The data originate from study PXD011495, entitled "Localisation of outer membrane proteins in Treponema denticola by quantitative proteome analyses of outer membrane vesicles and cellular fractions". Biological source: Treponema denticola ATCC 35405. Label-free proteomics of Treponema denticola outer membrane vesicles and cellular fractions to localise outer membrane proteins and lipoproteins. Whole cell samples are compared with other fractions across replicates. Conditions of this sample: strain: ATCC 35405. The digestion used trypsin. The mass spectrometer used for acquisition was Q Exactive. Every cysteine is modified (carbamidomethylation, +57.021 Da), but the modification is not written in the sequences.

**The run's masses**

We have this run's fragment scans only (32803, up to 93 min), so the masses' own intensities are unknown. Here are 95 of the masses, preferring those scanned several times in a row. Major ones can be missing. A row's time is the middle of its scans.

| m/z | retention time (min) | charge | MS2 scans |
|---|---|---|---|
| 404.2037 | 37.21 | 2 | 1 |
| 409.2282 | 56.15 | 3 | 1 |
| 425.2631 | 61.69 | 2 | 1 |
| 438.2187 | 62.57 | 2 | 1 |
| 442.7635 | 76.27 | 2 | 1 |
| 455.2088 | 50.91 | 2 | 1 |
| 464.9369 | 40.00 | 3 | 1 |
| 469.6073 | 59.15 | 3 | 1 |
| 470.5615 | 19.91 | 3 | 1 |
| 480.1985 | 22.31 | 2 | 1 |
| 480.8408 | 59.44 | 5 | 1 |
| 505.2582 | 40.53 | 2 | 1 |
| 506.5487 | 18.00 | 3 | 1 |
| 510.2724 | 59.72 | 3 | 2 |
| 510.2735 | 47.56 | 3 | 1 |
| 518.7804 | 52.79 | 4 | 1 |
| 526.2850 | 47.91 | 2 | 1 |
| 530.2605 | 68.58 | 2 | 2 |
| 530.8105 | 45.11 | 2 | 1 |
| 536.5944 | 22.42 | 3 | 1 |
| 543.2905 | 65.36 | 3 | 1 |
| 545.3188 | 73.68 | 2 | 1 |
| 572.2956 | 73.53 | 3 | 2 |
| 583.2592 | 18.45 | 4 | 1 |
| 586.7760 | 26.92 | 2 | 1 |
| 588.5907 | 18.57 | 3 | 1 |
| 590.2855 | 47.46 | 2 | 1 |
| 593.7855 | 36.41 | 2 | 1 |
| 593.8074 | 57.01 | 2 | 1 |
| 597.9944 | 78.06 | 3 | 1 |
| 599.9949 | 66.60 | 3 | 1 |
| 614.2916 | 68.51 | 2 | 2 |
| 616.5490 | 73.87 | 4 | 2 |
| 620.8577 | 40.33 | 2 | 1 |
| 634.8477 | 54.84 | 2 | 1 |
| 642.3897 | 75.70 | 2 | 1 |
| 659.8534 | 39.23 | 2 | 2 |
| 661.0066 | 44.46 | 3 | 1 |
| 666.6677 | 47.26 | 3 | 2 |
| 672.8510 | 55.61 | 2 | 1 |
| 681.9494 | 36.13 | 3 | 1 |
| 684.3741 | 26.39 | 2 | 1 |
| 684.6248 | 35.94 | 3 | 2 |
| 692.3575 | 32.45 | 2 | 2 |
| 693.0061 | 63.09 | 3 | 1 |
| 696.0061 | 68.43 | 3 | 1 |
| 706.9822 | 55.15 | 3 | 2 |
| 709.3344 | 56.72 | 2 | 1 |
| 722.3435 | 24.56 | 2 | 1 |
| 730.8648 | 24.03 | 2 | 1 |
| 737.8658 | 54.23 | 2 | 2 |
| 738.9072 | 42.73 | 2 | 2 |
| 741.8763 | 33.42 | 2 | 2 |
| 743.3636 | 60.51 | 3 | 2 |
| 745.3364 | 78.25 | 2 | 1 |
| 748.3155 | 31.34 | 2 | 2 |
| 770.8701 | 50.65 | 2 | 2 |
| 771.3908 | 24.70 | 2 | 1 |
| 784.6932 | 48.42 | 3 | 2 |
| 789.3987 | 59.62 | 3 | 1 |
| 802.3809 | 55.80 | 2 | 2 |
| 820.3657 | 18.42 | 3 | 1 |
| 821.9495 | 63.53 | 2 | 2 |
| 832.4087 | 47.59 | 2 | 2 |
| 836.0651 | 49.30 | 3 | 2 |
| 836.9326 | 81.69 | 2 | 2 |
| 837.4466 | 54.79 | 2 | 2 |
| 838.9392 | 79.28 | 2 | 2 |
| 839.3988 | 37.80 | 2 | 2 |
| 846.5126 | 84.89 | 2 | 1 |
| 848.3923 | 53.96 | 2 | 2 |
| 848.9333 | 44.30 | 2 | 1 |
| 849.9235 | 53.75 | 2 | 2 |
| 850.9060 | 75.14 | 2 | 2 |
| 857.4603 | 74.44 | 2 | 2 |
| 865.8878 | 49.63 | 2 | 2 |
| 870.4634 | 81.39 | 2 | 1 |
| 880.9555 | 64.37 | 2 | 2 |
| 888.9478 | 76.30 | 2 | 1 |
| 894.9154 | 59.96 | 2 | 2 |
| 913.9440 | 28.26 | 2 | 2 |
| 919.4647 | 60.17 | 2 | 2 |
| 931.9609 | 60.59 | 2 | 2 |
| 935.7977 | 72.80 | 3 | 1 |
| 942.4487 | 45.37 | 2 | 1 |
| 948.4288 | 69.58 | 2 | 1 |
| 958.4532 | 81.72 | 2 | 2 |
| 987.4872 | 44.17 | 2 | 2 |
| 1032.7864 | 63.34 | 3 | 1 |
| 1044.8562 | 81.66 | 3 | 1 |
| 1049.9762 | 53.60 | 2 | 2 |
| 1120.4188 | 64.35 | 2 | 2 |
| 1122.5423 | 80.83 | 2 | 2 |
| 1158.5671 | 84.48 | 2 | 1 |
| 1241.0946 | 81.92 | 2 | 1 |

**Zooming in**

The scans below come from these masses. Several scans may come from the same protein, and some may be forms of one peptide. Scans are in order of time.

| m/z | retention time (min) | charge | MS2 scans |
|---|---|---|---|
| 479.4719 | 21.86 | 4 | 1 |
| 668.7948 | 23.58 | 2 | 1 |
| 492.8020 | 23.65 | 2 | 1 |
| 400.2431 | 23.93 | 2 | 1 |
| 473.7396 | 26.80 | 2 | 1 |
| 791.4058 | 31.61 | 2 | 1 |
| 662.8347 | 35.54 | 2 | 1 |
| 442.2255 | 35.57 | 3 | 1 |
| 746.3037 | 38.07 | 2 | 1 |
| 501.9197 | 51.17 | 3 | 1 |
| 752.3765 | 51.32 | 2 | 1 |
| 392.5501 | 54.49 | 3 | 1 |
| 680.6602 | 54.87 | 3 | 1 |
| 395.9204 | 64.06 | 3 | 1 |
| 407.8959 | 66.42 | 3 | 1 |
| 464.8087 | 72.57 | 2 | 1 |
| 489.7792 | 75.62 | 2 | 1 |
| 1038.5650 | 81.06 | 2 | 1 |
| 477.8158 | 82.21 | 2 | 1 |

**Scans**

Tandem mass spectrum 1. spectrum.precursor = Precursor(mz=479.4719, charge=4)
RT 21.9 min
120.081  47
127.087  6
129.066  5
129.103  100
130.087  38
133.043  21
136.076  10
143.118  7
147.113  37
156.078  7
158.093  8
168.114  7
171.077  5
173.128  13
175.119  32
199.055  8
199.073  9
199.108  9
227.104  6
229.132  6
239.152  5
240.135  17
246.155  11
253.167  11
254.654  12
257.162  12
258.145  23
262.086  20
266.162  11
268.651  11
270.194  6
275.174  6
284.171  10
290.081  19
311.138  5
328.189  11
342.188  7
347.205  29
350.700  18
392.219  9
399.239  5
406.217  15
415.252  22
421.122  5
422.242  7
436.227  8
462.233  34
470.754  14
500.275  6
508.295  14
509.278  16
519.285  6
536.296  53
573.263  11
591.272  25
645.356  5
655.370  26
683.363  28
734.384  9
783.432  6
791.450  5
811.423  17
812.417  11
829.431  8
Peptide: no reliable match

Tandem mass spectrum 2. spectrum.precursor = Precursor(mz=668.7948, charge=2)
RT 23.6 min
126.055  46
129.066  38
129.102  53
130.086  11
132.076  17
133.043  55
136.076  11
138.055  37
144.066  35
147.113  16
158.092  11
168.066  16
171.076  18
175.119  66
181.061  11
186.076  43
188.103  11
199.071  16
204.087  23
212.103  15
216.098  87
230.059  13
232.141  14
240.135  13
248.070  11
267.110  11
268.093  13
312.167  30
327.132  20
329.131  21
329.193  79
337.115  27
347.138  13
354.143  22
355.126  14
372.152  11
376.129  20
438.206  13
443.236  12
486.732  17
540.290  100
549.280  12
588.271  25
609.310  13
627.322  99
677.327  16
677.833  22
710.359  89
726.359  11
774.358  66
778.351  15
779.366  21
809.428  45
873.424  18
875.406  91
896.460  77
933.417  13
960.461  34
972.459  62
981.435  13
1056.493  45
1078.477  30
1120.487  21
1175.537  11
Peptide: TNCSVM(+15.99)SPNPGR via the M+1 peak [99%]
Protein: (R)-2-hydroxyglutaryl-CoA dehydratase, beta subunit, putative (TDE_0392, Q73QQ1)
Interpreted peaks:
540.290: y5
627.322: y6
710.359: y7-CH4SO
216.098: b2
329.193: y3
896.460: y9-CH4SO
774.358: y7
175.119: y1
133.043: C(cam) immonium
1056.493: y10-CH4SO
809.428: y8-CH4SO
960.461: y9
312.167: y3-NH3
1120.487: y10
376.129: b3
873.424: y8
199.071: b2-NH3
232.141: y2
347.138: internal CSV
609.310: y6-H2O
443.236: y4
158.092: y1-NH3
188.103: a2

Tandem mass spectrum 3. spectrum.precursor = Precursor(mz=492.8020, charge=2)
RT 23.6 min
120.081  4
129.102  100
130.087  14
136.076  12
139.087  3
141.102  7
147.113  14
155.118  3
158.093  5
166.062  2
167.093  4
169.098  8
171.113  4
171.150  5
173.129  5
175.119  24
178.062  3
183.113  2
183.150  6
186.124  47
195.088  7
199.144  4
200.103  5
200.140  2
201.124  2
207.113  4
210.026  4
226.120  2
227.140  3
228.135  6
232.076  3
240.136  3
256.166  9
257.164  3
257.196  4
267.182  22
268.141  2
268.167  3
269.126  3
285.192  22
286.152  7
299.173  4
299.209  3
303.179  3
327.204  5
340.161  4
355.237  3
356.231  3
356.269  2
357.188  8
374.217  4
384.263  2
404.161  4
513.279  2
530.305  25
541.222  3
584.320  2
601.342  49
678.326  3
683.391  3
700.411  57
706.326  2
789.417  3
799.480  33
Peptide: GKVVAGVAQR [99%]
Protein: Glycerate kinase (glxK, Q73R83)
Interpreted peaks:
700.411: y7
601.342: y6
186.124: b2
799.480: y8
530.305: y5
175.119: y1
285.192: b3
267.182: b3-H2O
169.098: b2-NH3
357.188: y3-NH3
286.152: y2-NH3
228.135: internal VAG
171.150: internal VV-CO
158.093: y1-NH3
327.204: internal VVAG
200.103: internal AQ
374.217: y3
257.196: a3
171.113: internal VA
199.144: internal VV
299.173: internal VAQ
268.167: b3-NH3
303.179: y2
683.391: y7-NH3
584.320: y6-NH3
384.263: b4
356.269: a4
513.279: y5-NH3

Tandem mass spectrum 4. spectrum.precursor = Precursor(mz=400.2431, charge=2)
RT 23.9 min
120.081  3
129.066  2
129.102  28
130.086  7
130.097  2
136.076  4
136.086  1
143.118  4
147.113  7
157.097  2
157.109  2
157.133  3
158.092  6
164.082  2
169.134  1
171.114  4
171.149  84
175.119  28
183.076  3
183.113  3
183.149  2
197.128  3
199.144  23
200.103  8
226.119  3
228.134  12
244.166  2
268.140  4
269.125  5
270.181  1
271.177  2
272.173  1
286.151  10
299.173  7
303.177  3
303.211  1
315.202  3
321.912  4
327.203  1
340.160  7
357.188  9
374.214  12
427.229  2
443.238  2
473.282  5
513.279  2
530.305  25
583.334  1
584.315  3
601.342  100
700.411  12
Relative to scan 3, the neutral mass is about 185.12 Da lighter. The peaks in common include scan 3's y1, y2, y3, y5, y6 and y7. Moved by the same mass: scan 3's b4 to 199.144 (b2 here).
Peptide: VVAGVAQR [99%]
Protein: Glycerate kinase (glxK, Q73R83)
Interpreted peaks:
601.342: y6
171.149: a2
129.102: internal GV-CO
175.119: y1
530.305: y5
199.144: b2
228.134: internal VAG
700.411: y7
374.214: y3
286.151: y2-NH3
357.188: y3-NH3
200.103: internal AQ
299.173: internal VAQ
158.092: y1-NH3
473.282: y4
143.118: internal VA-CO
171.114: internal VA
584.315: y6-NH3
303.177: y2
129.066: internal AG
513.279: y5-NH3
157.097: internal GV
157.109: y1-H2O
327.203: b4
270.181: b3

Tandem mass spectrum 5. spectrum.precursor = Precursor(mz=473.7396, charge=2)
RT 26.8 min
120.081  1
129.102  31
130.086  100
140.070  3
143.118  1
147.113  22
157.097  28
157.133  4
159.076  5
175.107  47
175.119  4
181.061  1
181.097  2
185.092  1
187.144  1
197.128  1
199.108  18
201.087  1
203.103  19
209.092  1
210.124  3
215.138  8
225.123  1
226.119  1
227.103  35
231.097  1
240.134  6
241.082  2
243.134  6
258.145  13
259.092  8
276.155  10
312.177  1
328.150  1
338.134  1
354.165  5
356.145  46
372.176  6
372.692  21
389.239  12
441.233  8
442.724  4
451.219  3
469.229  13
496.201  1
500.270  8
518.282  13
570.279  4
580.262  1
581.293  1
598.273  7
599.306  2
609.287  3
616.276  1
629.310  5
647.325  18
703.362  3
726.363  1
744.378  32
Peptide: TTPEELEK [99%]
Protein: Trigger factor (tig, Q73M39)
Interpreted peaks:
130.086: y1-NH3
175.107: a2
356.145: internal PEE
227.103: internal PE
744.378: y6
129.102: y1-H2O
147.113: y1
372.692: y6 2+
203.103: b2
199.108: internal TP
647.325: y5
469.229: internal PEEL
258.145: y2-H2O
518.282: y4
389.239: y3
276.155: y2
500.270: y4-H2O
215.138: internal EL-CO
259.092: internal EE
598.273: internal PEELE
243.134: internal EL
372.176: internal EEL
354.165: internal EEL-H2O
629.310: y5-H2O
241.082: internal EE-H2O
181.097: internal TP-H2O
726.363: y6-H2O
225.123: internal EL-H2O
338.134: internal PEE-H2O
209.092: internal PE-H2O
328.150: internal TPE
185.092: b2-H2O
231.097: internal EE-CO

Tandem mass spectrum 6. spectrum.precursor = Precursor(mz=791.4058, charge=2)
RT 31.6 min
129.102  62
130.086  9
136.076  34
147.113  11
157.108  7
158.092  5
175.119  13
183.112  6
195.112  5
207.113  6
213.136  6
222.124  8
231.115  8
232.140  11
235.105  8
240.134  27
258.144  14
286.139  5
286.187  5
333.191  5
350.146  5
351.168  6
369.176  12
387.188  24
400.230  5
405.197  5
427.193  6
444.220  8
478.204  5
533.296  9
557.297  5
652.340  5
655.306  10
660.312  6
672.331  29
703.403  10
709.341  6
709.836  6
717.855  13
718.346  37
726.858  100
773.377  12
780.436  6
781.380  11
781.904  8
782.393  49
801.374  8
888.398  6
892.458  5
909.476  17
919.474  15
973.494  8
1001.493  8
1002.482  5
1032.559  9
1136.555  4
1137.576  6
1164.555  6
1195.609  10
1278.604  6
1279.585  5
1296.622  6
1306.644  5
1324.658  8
Peptide: EKEYLSEGLKEEK [99%]
Protein: Trigger factor (tig, Q73M39)
Interpreted peaks:
129.102: y1-H2O
782.393: p-H2O 2+
718.346: b12 2+
136.076: Y immonium
240.134: b2-H2O
387.188: b3
919.474: y8
258.144: b2
369.176: b3-H2O
147.113: y1
1195.609: y10
703.403: y6
130.086: y1-NH3
1032.559: y9
533.296: y4
1324.658: y11
709.836: b12-NH3 2+
709.341: b12-H2O 2+
405.197: y3
1306.644: b11
Further peaks fit a co-eluting peptide: RTGELDESIYNRK (2+, m/z 790.90): b4 444.220, b6 672.331, y6 780.436, b7 801.374, y7 909.476, b9 1001.493, b10 1164.555

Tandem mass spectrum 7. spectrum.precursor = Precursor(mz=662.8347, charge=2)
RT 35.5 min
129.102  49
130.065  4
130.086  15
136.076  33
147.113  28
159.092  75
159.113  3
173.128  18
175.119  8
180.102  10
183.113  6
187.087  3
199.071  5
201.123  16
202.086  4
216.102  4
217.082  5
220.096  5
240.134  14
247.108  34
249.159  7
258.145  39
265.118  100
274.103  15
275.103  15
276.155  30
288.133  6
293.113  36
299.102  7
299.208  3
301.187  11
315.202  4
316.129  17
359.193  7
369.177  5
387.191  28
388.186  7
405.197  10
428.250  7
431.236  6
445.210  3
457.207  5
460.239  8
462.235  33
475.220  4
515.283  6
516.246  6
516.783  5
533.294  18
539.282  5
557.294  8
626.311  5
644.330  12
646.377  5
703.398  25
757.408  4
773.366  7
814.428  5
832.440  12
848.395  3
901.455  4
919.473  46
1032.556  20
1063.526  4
Relative to scan 6, the neutral mass is about 257.14 Da lighter. Shared peaks include that scan's y1, y3, y4, y6, y8 and y9.
Peptide: EYLSEGLKEEK [99%]
Protein: Trigger factor (tig, Q73M39)
Interpreted peaks:
265.118: a2
129.102: y1-H2O
919.473: y8
258.145: y2-H2O
293.113: b2
136.076: Y immonium
276.155: y2
387.191: y3-H2O
147.113: y1
703.398: y6
1032.556: y9
173.128: internal LS-CO
533.294: y4
201.123: internal LS
275.103: b2-H2O
274.103: internal SEG
130.086: y1-NH3
832.440: y7
405.197: y3
460.239: y8 2+
428.250: internal EGLK
388.186: b3-H2O
183.113: internal LS-H2O
515.283: y4-H2O
217.082: internal SE
516.783: y9 2+
199.071: internal SE-H2O
814.428: y7-H2O
646.377: y5
475.220: b4-H2O
901.455: y8-H2O
299.208: internal GLK

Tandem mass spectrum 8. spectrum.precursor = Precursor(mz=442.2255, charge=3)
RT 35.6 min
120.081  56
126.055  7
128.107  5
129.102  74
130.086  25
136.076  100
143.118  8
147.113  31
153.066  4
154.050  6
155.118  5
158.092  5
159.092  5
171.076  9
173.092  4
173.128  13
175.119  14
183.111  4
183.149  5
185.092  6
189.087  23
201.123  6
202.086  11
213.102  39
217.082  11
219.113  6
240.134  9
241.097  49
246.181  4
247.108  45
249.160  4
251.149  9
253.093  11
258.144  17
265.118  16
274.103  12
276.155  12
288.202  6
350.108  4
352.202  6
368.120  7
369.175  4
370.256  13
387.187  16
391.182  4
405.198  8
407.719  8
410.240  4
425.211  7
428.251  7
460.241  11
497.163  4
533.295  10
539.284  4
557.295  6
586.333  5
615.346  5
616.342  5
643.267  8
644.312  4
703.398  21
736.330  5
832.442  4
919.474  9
Same neutral mass as scan 7, at another charge and at about the same time. Shared peaks include scan 7's y1, y2, y3, y4, y6, y7, y8 and y8 2+.
Peptide: EYLSEGLKEEK [99%]
Protein: Trigger factor (tig, Q73M39)
Interpreted peaks:
136.076: Y immonium
129.102: y1-H2O
147.113: y1
130.086: y1-NH3
703.398: y6
258.144: y2-H2O
387.187: y3-H2O
265.118: a2
276.155: y2
274.103: internal SEG
460.241: y8 2+
533.295: y4
919.474: y8
407.719: y7-H2O 2+
405.198: y3
428.251: internal EGLK
352.202: y6 2+
832.442: y7

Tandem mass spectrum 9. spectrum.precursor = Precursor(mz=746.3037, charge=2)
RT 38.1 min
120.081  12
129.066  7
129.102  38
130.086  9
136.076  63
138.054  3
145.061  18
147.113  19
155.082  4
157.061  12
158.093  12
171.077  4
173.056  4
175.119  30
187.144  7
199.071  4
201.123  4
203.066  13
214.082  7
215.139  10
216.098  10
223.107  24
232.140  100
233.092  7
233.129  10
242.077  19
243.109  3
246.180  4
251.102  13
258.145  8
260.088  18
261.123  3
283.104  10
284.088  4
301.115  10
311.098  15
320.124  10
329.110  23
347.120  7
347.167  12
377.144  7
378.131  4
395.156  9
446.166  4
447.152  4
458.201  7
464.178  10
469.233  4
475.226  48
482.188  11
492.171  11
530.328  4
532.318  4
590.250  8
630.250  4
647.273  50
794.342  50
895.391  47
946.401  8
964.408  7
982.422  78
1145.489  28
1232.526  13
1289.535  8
Peptide: no peptide assigned

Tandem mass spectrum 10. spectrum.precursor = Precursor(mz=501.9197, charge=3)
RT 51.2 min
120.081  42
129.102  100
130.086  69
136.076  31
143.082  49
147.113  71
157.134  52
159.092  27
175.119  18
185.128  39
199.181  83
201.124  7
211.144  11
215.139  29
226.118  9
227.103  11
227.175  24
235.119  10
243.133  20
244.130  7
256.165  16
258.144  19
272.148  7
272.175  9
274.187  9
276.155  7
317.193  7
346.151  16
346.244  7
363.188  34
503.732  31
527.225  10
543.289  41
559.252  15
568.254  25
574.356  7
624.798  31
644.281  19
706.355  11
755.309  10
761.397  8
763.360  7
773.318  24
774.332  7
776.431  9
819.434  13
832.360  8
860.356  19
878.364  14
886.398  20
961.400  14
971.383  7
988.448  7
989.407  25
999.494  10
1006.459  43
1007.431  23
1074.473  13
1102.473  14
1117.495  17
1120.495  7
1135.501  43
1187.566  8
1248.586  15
Peptide: AALLEGWREDSEK [99%]
Protein: Trigger factor (tig, Q73M39)
Interpreted peaks:
129.102: y1-H2O
147.113: y1
130.086: y1-NH3
143.082: b2
1135.501: y9
1006.459: y8
363.188: y3
624.798: y10 2+
503.732: y8 2+
159.092: W immonium
568.254: y9 2+
258.144: y2-H2O
1117.495: y9-H2O
256.165: b3
559.252: y9-H2O 2+
1248.586: y10
988.448: y8-H2O
763.360: y6
276.155: y2

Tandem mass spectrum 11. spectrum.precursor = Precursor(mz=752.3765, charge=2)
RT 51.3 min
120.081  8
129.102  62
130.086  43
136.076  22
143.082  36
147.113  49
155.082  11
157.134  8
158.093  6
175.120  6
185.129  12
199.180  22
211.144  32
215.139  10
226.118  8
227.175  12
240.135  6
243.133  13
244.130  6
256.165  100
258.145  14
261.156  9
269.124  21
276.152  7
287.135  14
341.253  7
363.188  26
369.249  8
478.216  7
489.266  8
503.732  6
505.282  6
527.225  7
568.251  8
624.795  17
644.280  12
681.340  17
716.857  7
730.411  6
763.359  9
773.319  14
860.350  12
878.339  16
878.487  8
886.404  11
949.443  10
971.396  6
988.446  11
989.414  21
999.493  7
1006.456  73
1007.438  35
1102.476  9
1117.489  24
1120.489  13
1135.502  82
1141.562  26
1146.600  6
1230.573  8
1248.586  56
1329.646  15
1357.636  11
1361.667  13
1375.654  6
Same neutral mass as scan 10, in a different charge state and at about the same time. Recurring here: that scan's y3, y6, y8, y8 2+, y9, y9 2+, y10 and y10 2+.
Peptide: AALLEGWREDSEK [99%]
Protein: Trigger factor (tig, Q73M39)
Interpreted peaks:
256.165: b3
1135.502: y9
1006.456: y8
129.102: y1-H2O
1248.586: y10
147.113: y1
130.086: y1-NH3
143.082: b2
363.188: y3
1141.562: b10
1117.489: y9-H2O
199.180: internal LL-CO
681.340: y11 2+
624.795: y10 2+
1329.646: a12
258.145: y2-H2O
1361.667: y11
243.133: internal LE
185.129: internal AL
227.175: internal LL
1357.636: b12
988.446: y8-H2O
215.139: internal LE-CO
949.443: y7
763.359: y6
157.134: internal AL-CO
1230.573: y10-H2O
369.249: b4
568.251: y9 2+
276.152: y2
716.857: y12 2+
478.216: y4
341.253: a4
503.732: y8 2+

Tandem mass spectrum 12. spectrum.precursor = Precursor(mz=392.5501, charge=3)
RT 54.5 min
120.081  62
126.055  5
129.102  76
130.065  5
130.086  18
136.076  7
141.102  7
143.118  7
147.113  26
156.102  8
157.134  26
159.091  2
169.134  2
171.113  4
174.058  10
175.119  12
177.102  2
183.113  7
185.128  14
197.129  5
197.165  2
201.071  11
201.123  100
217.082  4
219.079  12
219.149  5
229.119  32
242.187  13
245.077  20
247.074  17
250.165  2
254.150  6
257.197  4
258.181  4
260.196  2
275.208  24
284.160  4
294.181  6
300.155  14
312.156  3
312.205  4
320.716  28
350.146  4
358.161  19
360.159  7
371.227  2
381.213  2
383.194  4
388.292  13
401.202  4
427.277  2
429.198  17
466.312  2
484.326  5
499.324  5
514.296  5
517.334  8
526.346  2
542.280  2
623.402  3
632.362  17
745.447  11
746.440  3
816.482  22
Peptide: MDIALDELKK [99%]
Protein: Trigger factor (tig, Q73M39)
Interpreted peaks:
129.102: y1-H2O
147.113: y1
275.208: y2
816.482: y7
358.161: internal LDE
130.086: y1-NH3
632.362: y5
247.074: b2
429.198: internal ALDE
300.155: internal DIA
388.292: y3
219.079: a2
745.447: y6
517.334: y4
360.159: b3
499.324: y4-H2O
258.181: y2-NH3
257.197: y2-H2O
371.227: internal ELK
250.165: y4-H2O 2+

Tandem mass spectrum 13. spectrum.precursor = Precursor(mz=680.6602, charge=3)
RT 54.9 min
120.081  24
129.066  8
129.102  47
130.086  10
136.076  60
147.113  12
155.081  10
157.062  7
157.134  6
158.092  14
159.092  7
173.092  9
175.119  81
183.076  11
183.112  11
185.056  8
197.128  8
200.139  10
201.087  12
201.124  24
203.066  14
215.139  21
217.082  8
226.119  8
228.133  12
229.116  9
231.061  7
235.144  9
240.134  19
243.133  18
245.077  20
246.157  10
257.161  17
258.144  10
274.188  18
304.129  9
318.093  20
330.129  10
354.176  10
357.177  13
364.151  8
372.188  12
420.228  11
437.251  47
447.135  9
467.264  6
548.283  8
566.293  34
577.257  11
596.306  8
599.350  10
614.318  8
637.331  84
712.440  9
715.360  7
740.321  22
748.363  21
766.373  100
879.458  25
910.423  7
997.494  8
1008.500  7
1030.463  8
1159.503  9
Peptide: EKNIEVSDDEIEAEYVR via the M+2 peak [99%]
Protein: Trigger factor (tig, Q73M39)
Interpreted peaks:
766.373: y6
637.331: y5
175.119: y1
136.076: Y immonium
437.251: y3
566.293: y4
879.458: y7
748.363: y6-H2O
215.139: internal IE-CO
318.093: internal SDD
245.077: internal DE
240.134: b2-H2O
274.188: y2
243.133: internal IE
257.161: y2-NH3
203.066: internal SD
158.092: y1-NH3
357.177: internal NIE
372.188: b3
201.087: internal EA
228.133: internal NI
420.228: y3-NH3
183.076: internal EA-H2O
258.144: b2
200.139: internal NI-CO
330.129: internal EAE
354.176: b3-H2O
173.092: internal EA-CO
1159.503: b10
447.135: internal SDDE
217.082: internal DE-CO
548.283: y4-H2O
614.318: b5
185.056: internal SD-H2O
596.306: b5-H2O
1030.463: b9
364.151: internal AEY
231.061: internal DD
1008.500: y8
467.264: b4-H2O

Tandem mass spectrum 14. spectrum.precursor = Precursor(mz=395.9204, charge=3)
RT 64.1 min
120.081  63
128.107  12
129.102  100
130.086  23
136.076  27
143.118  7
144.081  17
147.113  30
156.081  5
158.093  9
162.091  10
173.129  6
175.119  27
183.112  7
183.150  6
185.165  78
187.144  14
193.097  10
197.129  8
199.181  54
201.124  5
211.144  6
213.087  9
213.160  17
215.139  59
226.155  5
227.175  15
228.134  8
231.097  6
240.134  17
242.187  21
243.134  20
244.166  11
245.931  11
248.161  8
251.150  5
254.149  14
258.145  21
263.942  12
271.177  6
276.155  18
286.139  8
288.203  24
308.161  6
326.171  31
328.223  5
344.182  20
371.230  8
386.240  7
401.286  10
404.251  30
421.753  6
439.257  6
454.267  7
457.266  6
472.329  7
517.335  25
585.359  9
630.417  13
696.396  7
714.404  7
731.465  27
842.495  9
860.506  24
Peptide: VLIETLLKEK [99%]
Protein: Trigger factor (tig, Q73M39)
Interpreted peaks:
129.102: y1-H2O
185.165: a2
326.171: internal IET-H2O
147.113: y1
404.251: y3
731.465: y6
517.335: y4
860.506: y7
130.086: y1-NH3
258.145: y2-H2O
344.182: internal IET
276.155: y2
213.160: b2
630.417: y5
842.495: y7-H2O
371.230: internal LKE
386.240: y3-H2O
457.266: internal LIET
421.753: y7-H2O 2+
328.223: internal TLL

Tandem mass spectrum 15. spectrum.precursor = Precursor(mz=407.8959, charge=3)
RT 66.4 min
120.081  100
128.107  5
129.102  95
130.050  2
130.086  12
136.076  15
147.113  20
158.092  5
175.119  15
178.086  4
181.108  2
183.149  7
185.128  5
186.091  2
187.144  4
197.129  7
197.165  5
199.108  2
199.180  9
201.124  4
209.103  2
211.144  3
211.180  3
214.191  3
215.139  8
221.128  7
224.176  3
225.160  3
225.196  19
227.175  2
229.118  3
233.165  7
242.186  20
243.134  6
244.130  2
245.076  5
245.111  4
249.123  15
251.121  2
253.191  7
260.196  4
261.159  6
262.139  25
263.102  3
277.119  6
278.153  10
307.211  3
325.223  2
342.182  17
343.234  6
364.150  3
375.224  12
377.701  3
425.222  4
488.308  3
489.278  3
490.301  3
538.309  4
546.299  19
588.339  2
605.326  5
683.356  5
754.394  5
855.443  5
Peptide: KLTFDELLKD [99%]
Protein: Trigger factor (tig, Q73M39)
Interpreted peaks:
120.081: F immonium
262.139: y2
242.186: b2
375.224: y3
343.234: b3
605.326: b5
245.111: y2-NH3
488.308: y4
224.176: b2-H2O
225.160: b2-NH3
214.191: a2
490.301: b4
364.150: internal TFD
325.223: b3-H2O
244.130: y2-H2O

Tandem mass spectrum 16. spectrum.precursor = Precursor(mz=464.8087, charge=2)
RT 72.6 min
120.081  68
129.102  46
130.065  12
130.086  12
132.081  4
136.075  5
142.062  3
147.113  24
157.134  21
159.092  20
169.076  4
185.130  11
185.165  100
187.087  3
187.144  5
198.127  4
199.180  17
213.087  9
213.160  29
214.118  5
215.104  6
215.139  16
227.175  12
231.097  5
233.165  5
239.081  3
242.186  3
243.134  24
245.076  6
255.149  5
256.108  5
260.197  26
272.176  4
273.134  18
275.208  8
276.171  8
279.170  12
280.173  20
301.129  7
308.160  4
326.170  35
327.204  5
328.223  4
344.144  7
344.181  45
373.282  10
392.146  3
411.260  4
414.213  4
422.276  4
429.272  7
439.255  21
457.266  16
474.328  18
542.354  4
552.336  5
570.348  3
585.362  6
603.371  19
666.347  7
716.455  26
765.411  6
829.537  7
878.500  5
Relative to scan 14, the neutral mass is about 257.14 Da lighter. Shared peaks include that scan's b2 and y1. Shifted by that mass: scan 14's y4 to 260.197 (y2 here), y5 to 373.282 (y3 here), y6 to 474.328 (y4 here), y7 to 603.371 (y5 here).
Peptide: VLIETLLK [99%]
Protein: Trigger factor (tig, Q73M39)
Interpreted peaks:
185.165: a2
129.102: y1-H2O
344.181: internal IET
326.170: internal IET-H2O
213.160: b2
260.197: y2
716.455: y6
147.113: y1
603.371: y5
474.328: y4
457.266: internal LIET
130.086: y1-NH3
373.282: y3
829.537: y7
585.362: y5-H2O
328.223: internal TLL
242.186: y2-H2O
Further peaks fit a co-eluting peptide: IVNWLVDEFKK (3+, m/z 464.26): y2 275.208, b3 327.204, y3 422.276, y5 666.347, y6 765.411, y7 878.500

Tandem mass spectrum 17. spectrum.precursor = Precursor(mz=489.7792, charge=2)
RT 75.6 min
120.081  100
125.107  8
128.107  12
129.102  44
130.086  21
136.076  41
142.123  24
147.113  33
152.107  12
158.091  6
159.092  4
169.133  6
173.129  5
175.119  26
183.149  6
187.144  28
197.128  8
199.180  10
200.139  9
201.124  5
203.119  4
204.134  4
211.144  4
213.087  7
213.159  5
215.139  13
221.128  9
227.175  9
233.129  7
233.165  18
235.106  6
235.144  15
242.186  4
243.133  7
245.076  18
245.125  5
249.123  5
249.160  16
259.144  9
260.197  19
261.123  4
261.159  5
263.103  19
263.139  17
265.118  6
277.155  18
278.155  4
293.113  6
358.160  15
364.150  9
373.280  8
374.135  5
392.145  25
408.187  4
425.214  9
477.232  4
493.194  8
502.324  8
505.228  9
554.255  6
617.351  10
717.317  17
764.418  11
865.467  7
Peptide: LTFDELLK [99%]
Protein: Trigger factor (tig, Q73M39)
Interpreted peaks:
120.081: F immonium
129.102: y1-H2O
147.113: y1
187.144: a2
392.145: internal FDE
130.086: y1-NH3
260.197: y2
358.160: internal DEL
215.139: b2
764.418: y6
617.351: y5
505.228: internal FDEL
364.150: internal TFD
493.194: internal TFDE
373.280: y3
197.128: b2-H2O
502.324: y4
865.467: y7
374.135: internal FDE-H2O
242.186: y2-H2O
477.232: b4

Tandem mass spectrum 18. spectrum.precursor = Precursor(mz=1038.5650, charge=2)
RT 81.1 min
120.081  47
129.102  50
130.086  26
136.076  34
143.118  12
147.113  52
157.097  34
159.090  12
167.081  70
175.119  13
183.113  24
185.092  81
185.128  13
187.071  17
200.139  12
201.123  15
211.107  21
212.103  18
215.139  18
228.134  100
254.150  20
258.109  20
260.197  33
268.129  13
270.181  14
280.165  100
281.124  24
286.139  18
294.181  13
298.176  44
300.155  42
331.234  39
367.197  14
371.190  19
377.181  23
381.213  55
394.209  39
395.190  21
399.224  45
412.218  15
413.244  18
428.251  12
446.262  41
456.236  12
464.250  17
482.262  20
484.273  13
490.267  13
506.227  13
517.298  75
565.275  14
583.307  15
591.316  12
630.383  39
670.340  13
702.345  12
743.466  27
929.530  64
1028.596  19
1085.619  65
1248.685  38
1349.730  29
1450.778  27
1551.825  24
Peptide: LNPSLTTTYGVGELIADALK [99%]
Protein: Glycerate kinase (glxK, Q73R83)
Interpreted peaks:
228.134: b2
280.165: internal PSL-H2O
185.092: internal PS
517.298: y5
167.081: internal PS-H2O
1085.619: y11
929.530: y9
147.113: y1
129.102: y1-H2O
399.224: internal PSLT
298.176: internal PSL
300.155: internal GEL
446.262: y4
331.234: y3
394.209: b4-H2O
630.383: y6
1248.685: y12
136.076: Y immonium
157.097: internal GV
260.197: y2
1349.730: y13
743.466: y7
1450.778: y14
130.086: y1-NH3
183.113: internal SL-H2O
1551.825: y15
377.181: internal YGVG
211.107: b2-NH3
395.190: b4-NH3
258.109: internal ADA
371.190: internal IADA
1028.596: y10
215.139: internal LT
286.139: internal VGE
212.103: internal NP
187.071: internal GE
201.123: internal SL
412.218: b4
268.129: internal VGE-H2O
185.128: internal IA
200.139: a2
428.251: y4-H2O

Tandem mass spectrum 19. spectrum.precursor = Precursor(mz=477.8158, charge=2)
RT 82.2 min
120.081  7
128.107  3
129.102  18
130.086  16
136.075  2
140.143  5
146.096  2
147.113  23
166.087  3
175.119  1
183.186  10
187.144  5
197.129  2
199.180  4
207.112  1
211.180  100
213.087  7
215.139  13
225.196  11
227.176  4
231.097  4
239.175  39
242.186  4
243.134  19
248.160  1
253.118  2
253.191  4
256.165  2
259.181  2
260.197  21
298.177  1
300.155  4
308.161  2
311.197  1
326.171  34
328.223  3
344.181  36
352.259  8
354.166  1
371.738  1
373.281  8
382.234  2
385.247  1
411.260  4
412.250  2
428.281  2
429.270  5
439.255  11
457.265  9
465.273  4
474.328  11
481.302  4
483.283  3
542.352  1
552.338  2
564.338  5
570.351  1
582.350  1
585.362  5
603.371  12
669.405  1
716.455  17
Compared with scan 16, the neutral mass is about 26.01 Da heavier. The peaks in common include that scan's y1, y2, y3, y4, y5 and y6. Moved by the same mass: scan 16's b2 to 239.175.
Peptide: (+26.02)-VLIETLLK [85%] / something unlisted [15%]
Protein: Trigger factor (tig, Q73M39)
Interpreted peaks:
211.180: a2
239.175: b2
344.181: internal IET
326.171: internal IET-H2O
147.113: y1
260.197: y2
243.134: internal IE
129.102: y1-H2O
716.455: y6
130.086: y1-NH3
215.139: internal TL
603.371: y5
474.328: y4
457.265: internal LIET
373.281: y3
352.259: b3
213.087: internal ET-H2O
187.144: internal TL-CO
564.338: b5-H2O
585.362: y5-H2O
227.176: internal LI
242.186: y2-H2O
481.302: b4
199.180: internal LI-CO
231.097: internal ET
328.223: internal TLL
197.129: internal TL-H2O
582.350: b5

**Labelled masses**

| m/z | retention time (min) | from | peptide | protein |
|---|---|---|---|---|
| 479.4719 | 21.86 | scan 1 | not assigned | - |
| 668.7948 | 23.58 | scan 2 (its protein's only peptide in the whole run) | TNCSVM(+15.99)SPNPGR via the M+1 peak | (R)-2-hydroxyglutaryl-CoA dehydratase, beta subunit, putative (Q73QQ1) (rests on one peptide) |
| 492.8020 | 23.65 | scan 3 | GKVVAGVAQR | glxK |
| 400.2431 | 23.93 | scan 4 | VVAGVAQR | glxK |
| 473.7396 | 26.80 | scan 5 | TTPEELEK | tig |
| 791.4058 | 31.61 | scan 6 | EKEYLSEGLKEEK | tig |
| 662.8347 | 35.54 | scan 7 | EYLSEGLKEEK | tig |
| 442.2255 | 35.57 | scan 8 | EYLSEGLKEEK | tig |
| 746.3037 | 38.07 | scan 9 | not assigned | - |
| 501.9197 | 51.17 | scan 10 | AALLEGWREDSEK | tig |
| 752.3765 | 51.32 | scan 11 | AALLEGWREDSEK | tig |
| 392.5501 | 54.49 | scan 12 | MDIALDELKK | tig |
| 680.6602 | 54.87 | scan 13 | EKNIEVSDDEIEAEYVR via the M+2 peak | tig |
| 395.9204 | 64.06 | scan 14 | VLIETLLKEK | tig |
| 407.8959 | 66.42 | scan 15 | KLTFDELLKD | tig |
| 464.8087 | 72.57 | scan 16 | VLIETLLK | tig |
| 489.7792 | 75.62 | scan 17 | LTFDELLK | tig |
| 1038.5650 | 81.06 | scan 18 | LNPSLTTTYGVGELIADALK | glxK |
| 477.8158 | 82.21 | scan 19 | (+26.02)-VLIETLLK | tig |

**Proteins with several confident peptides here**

- Scans 3, 4 and 18: 3 peptides of Glycerate kinase (glxK, Q73R83). These scans cover residues 109-128 and 311-320 of its 388 residues.
- Scans 5, 6, 7, 8, 10, 11, 12, 13, 14, 15, 16, 17 and 19: 10 peptides of Trigger factor (tig, Q73M39). These scans cover residues 334-341, 351-363, 369-393, 398-407, 414-426 and 442-451 of its 451 residues.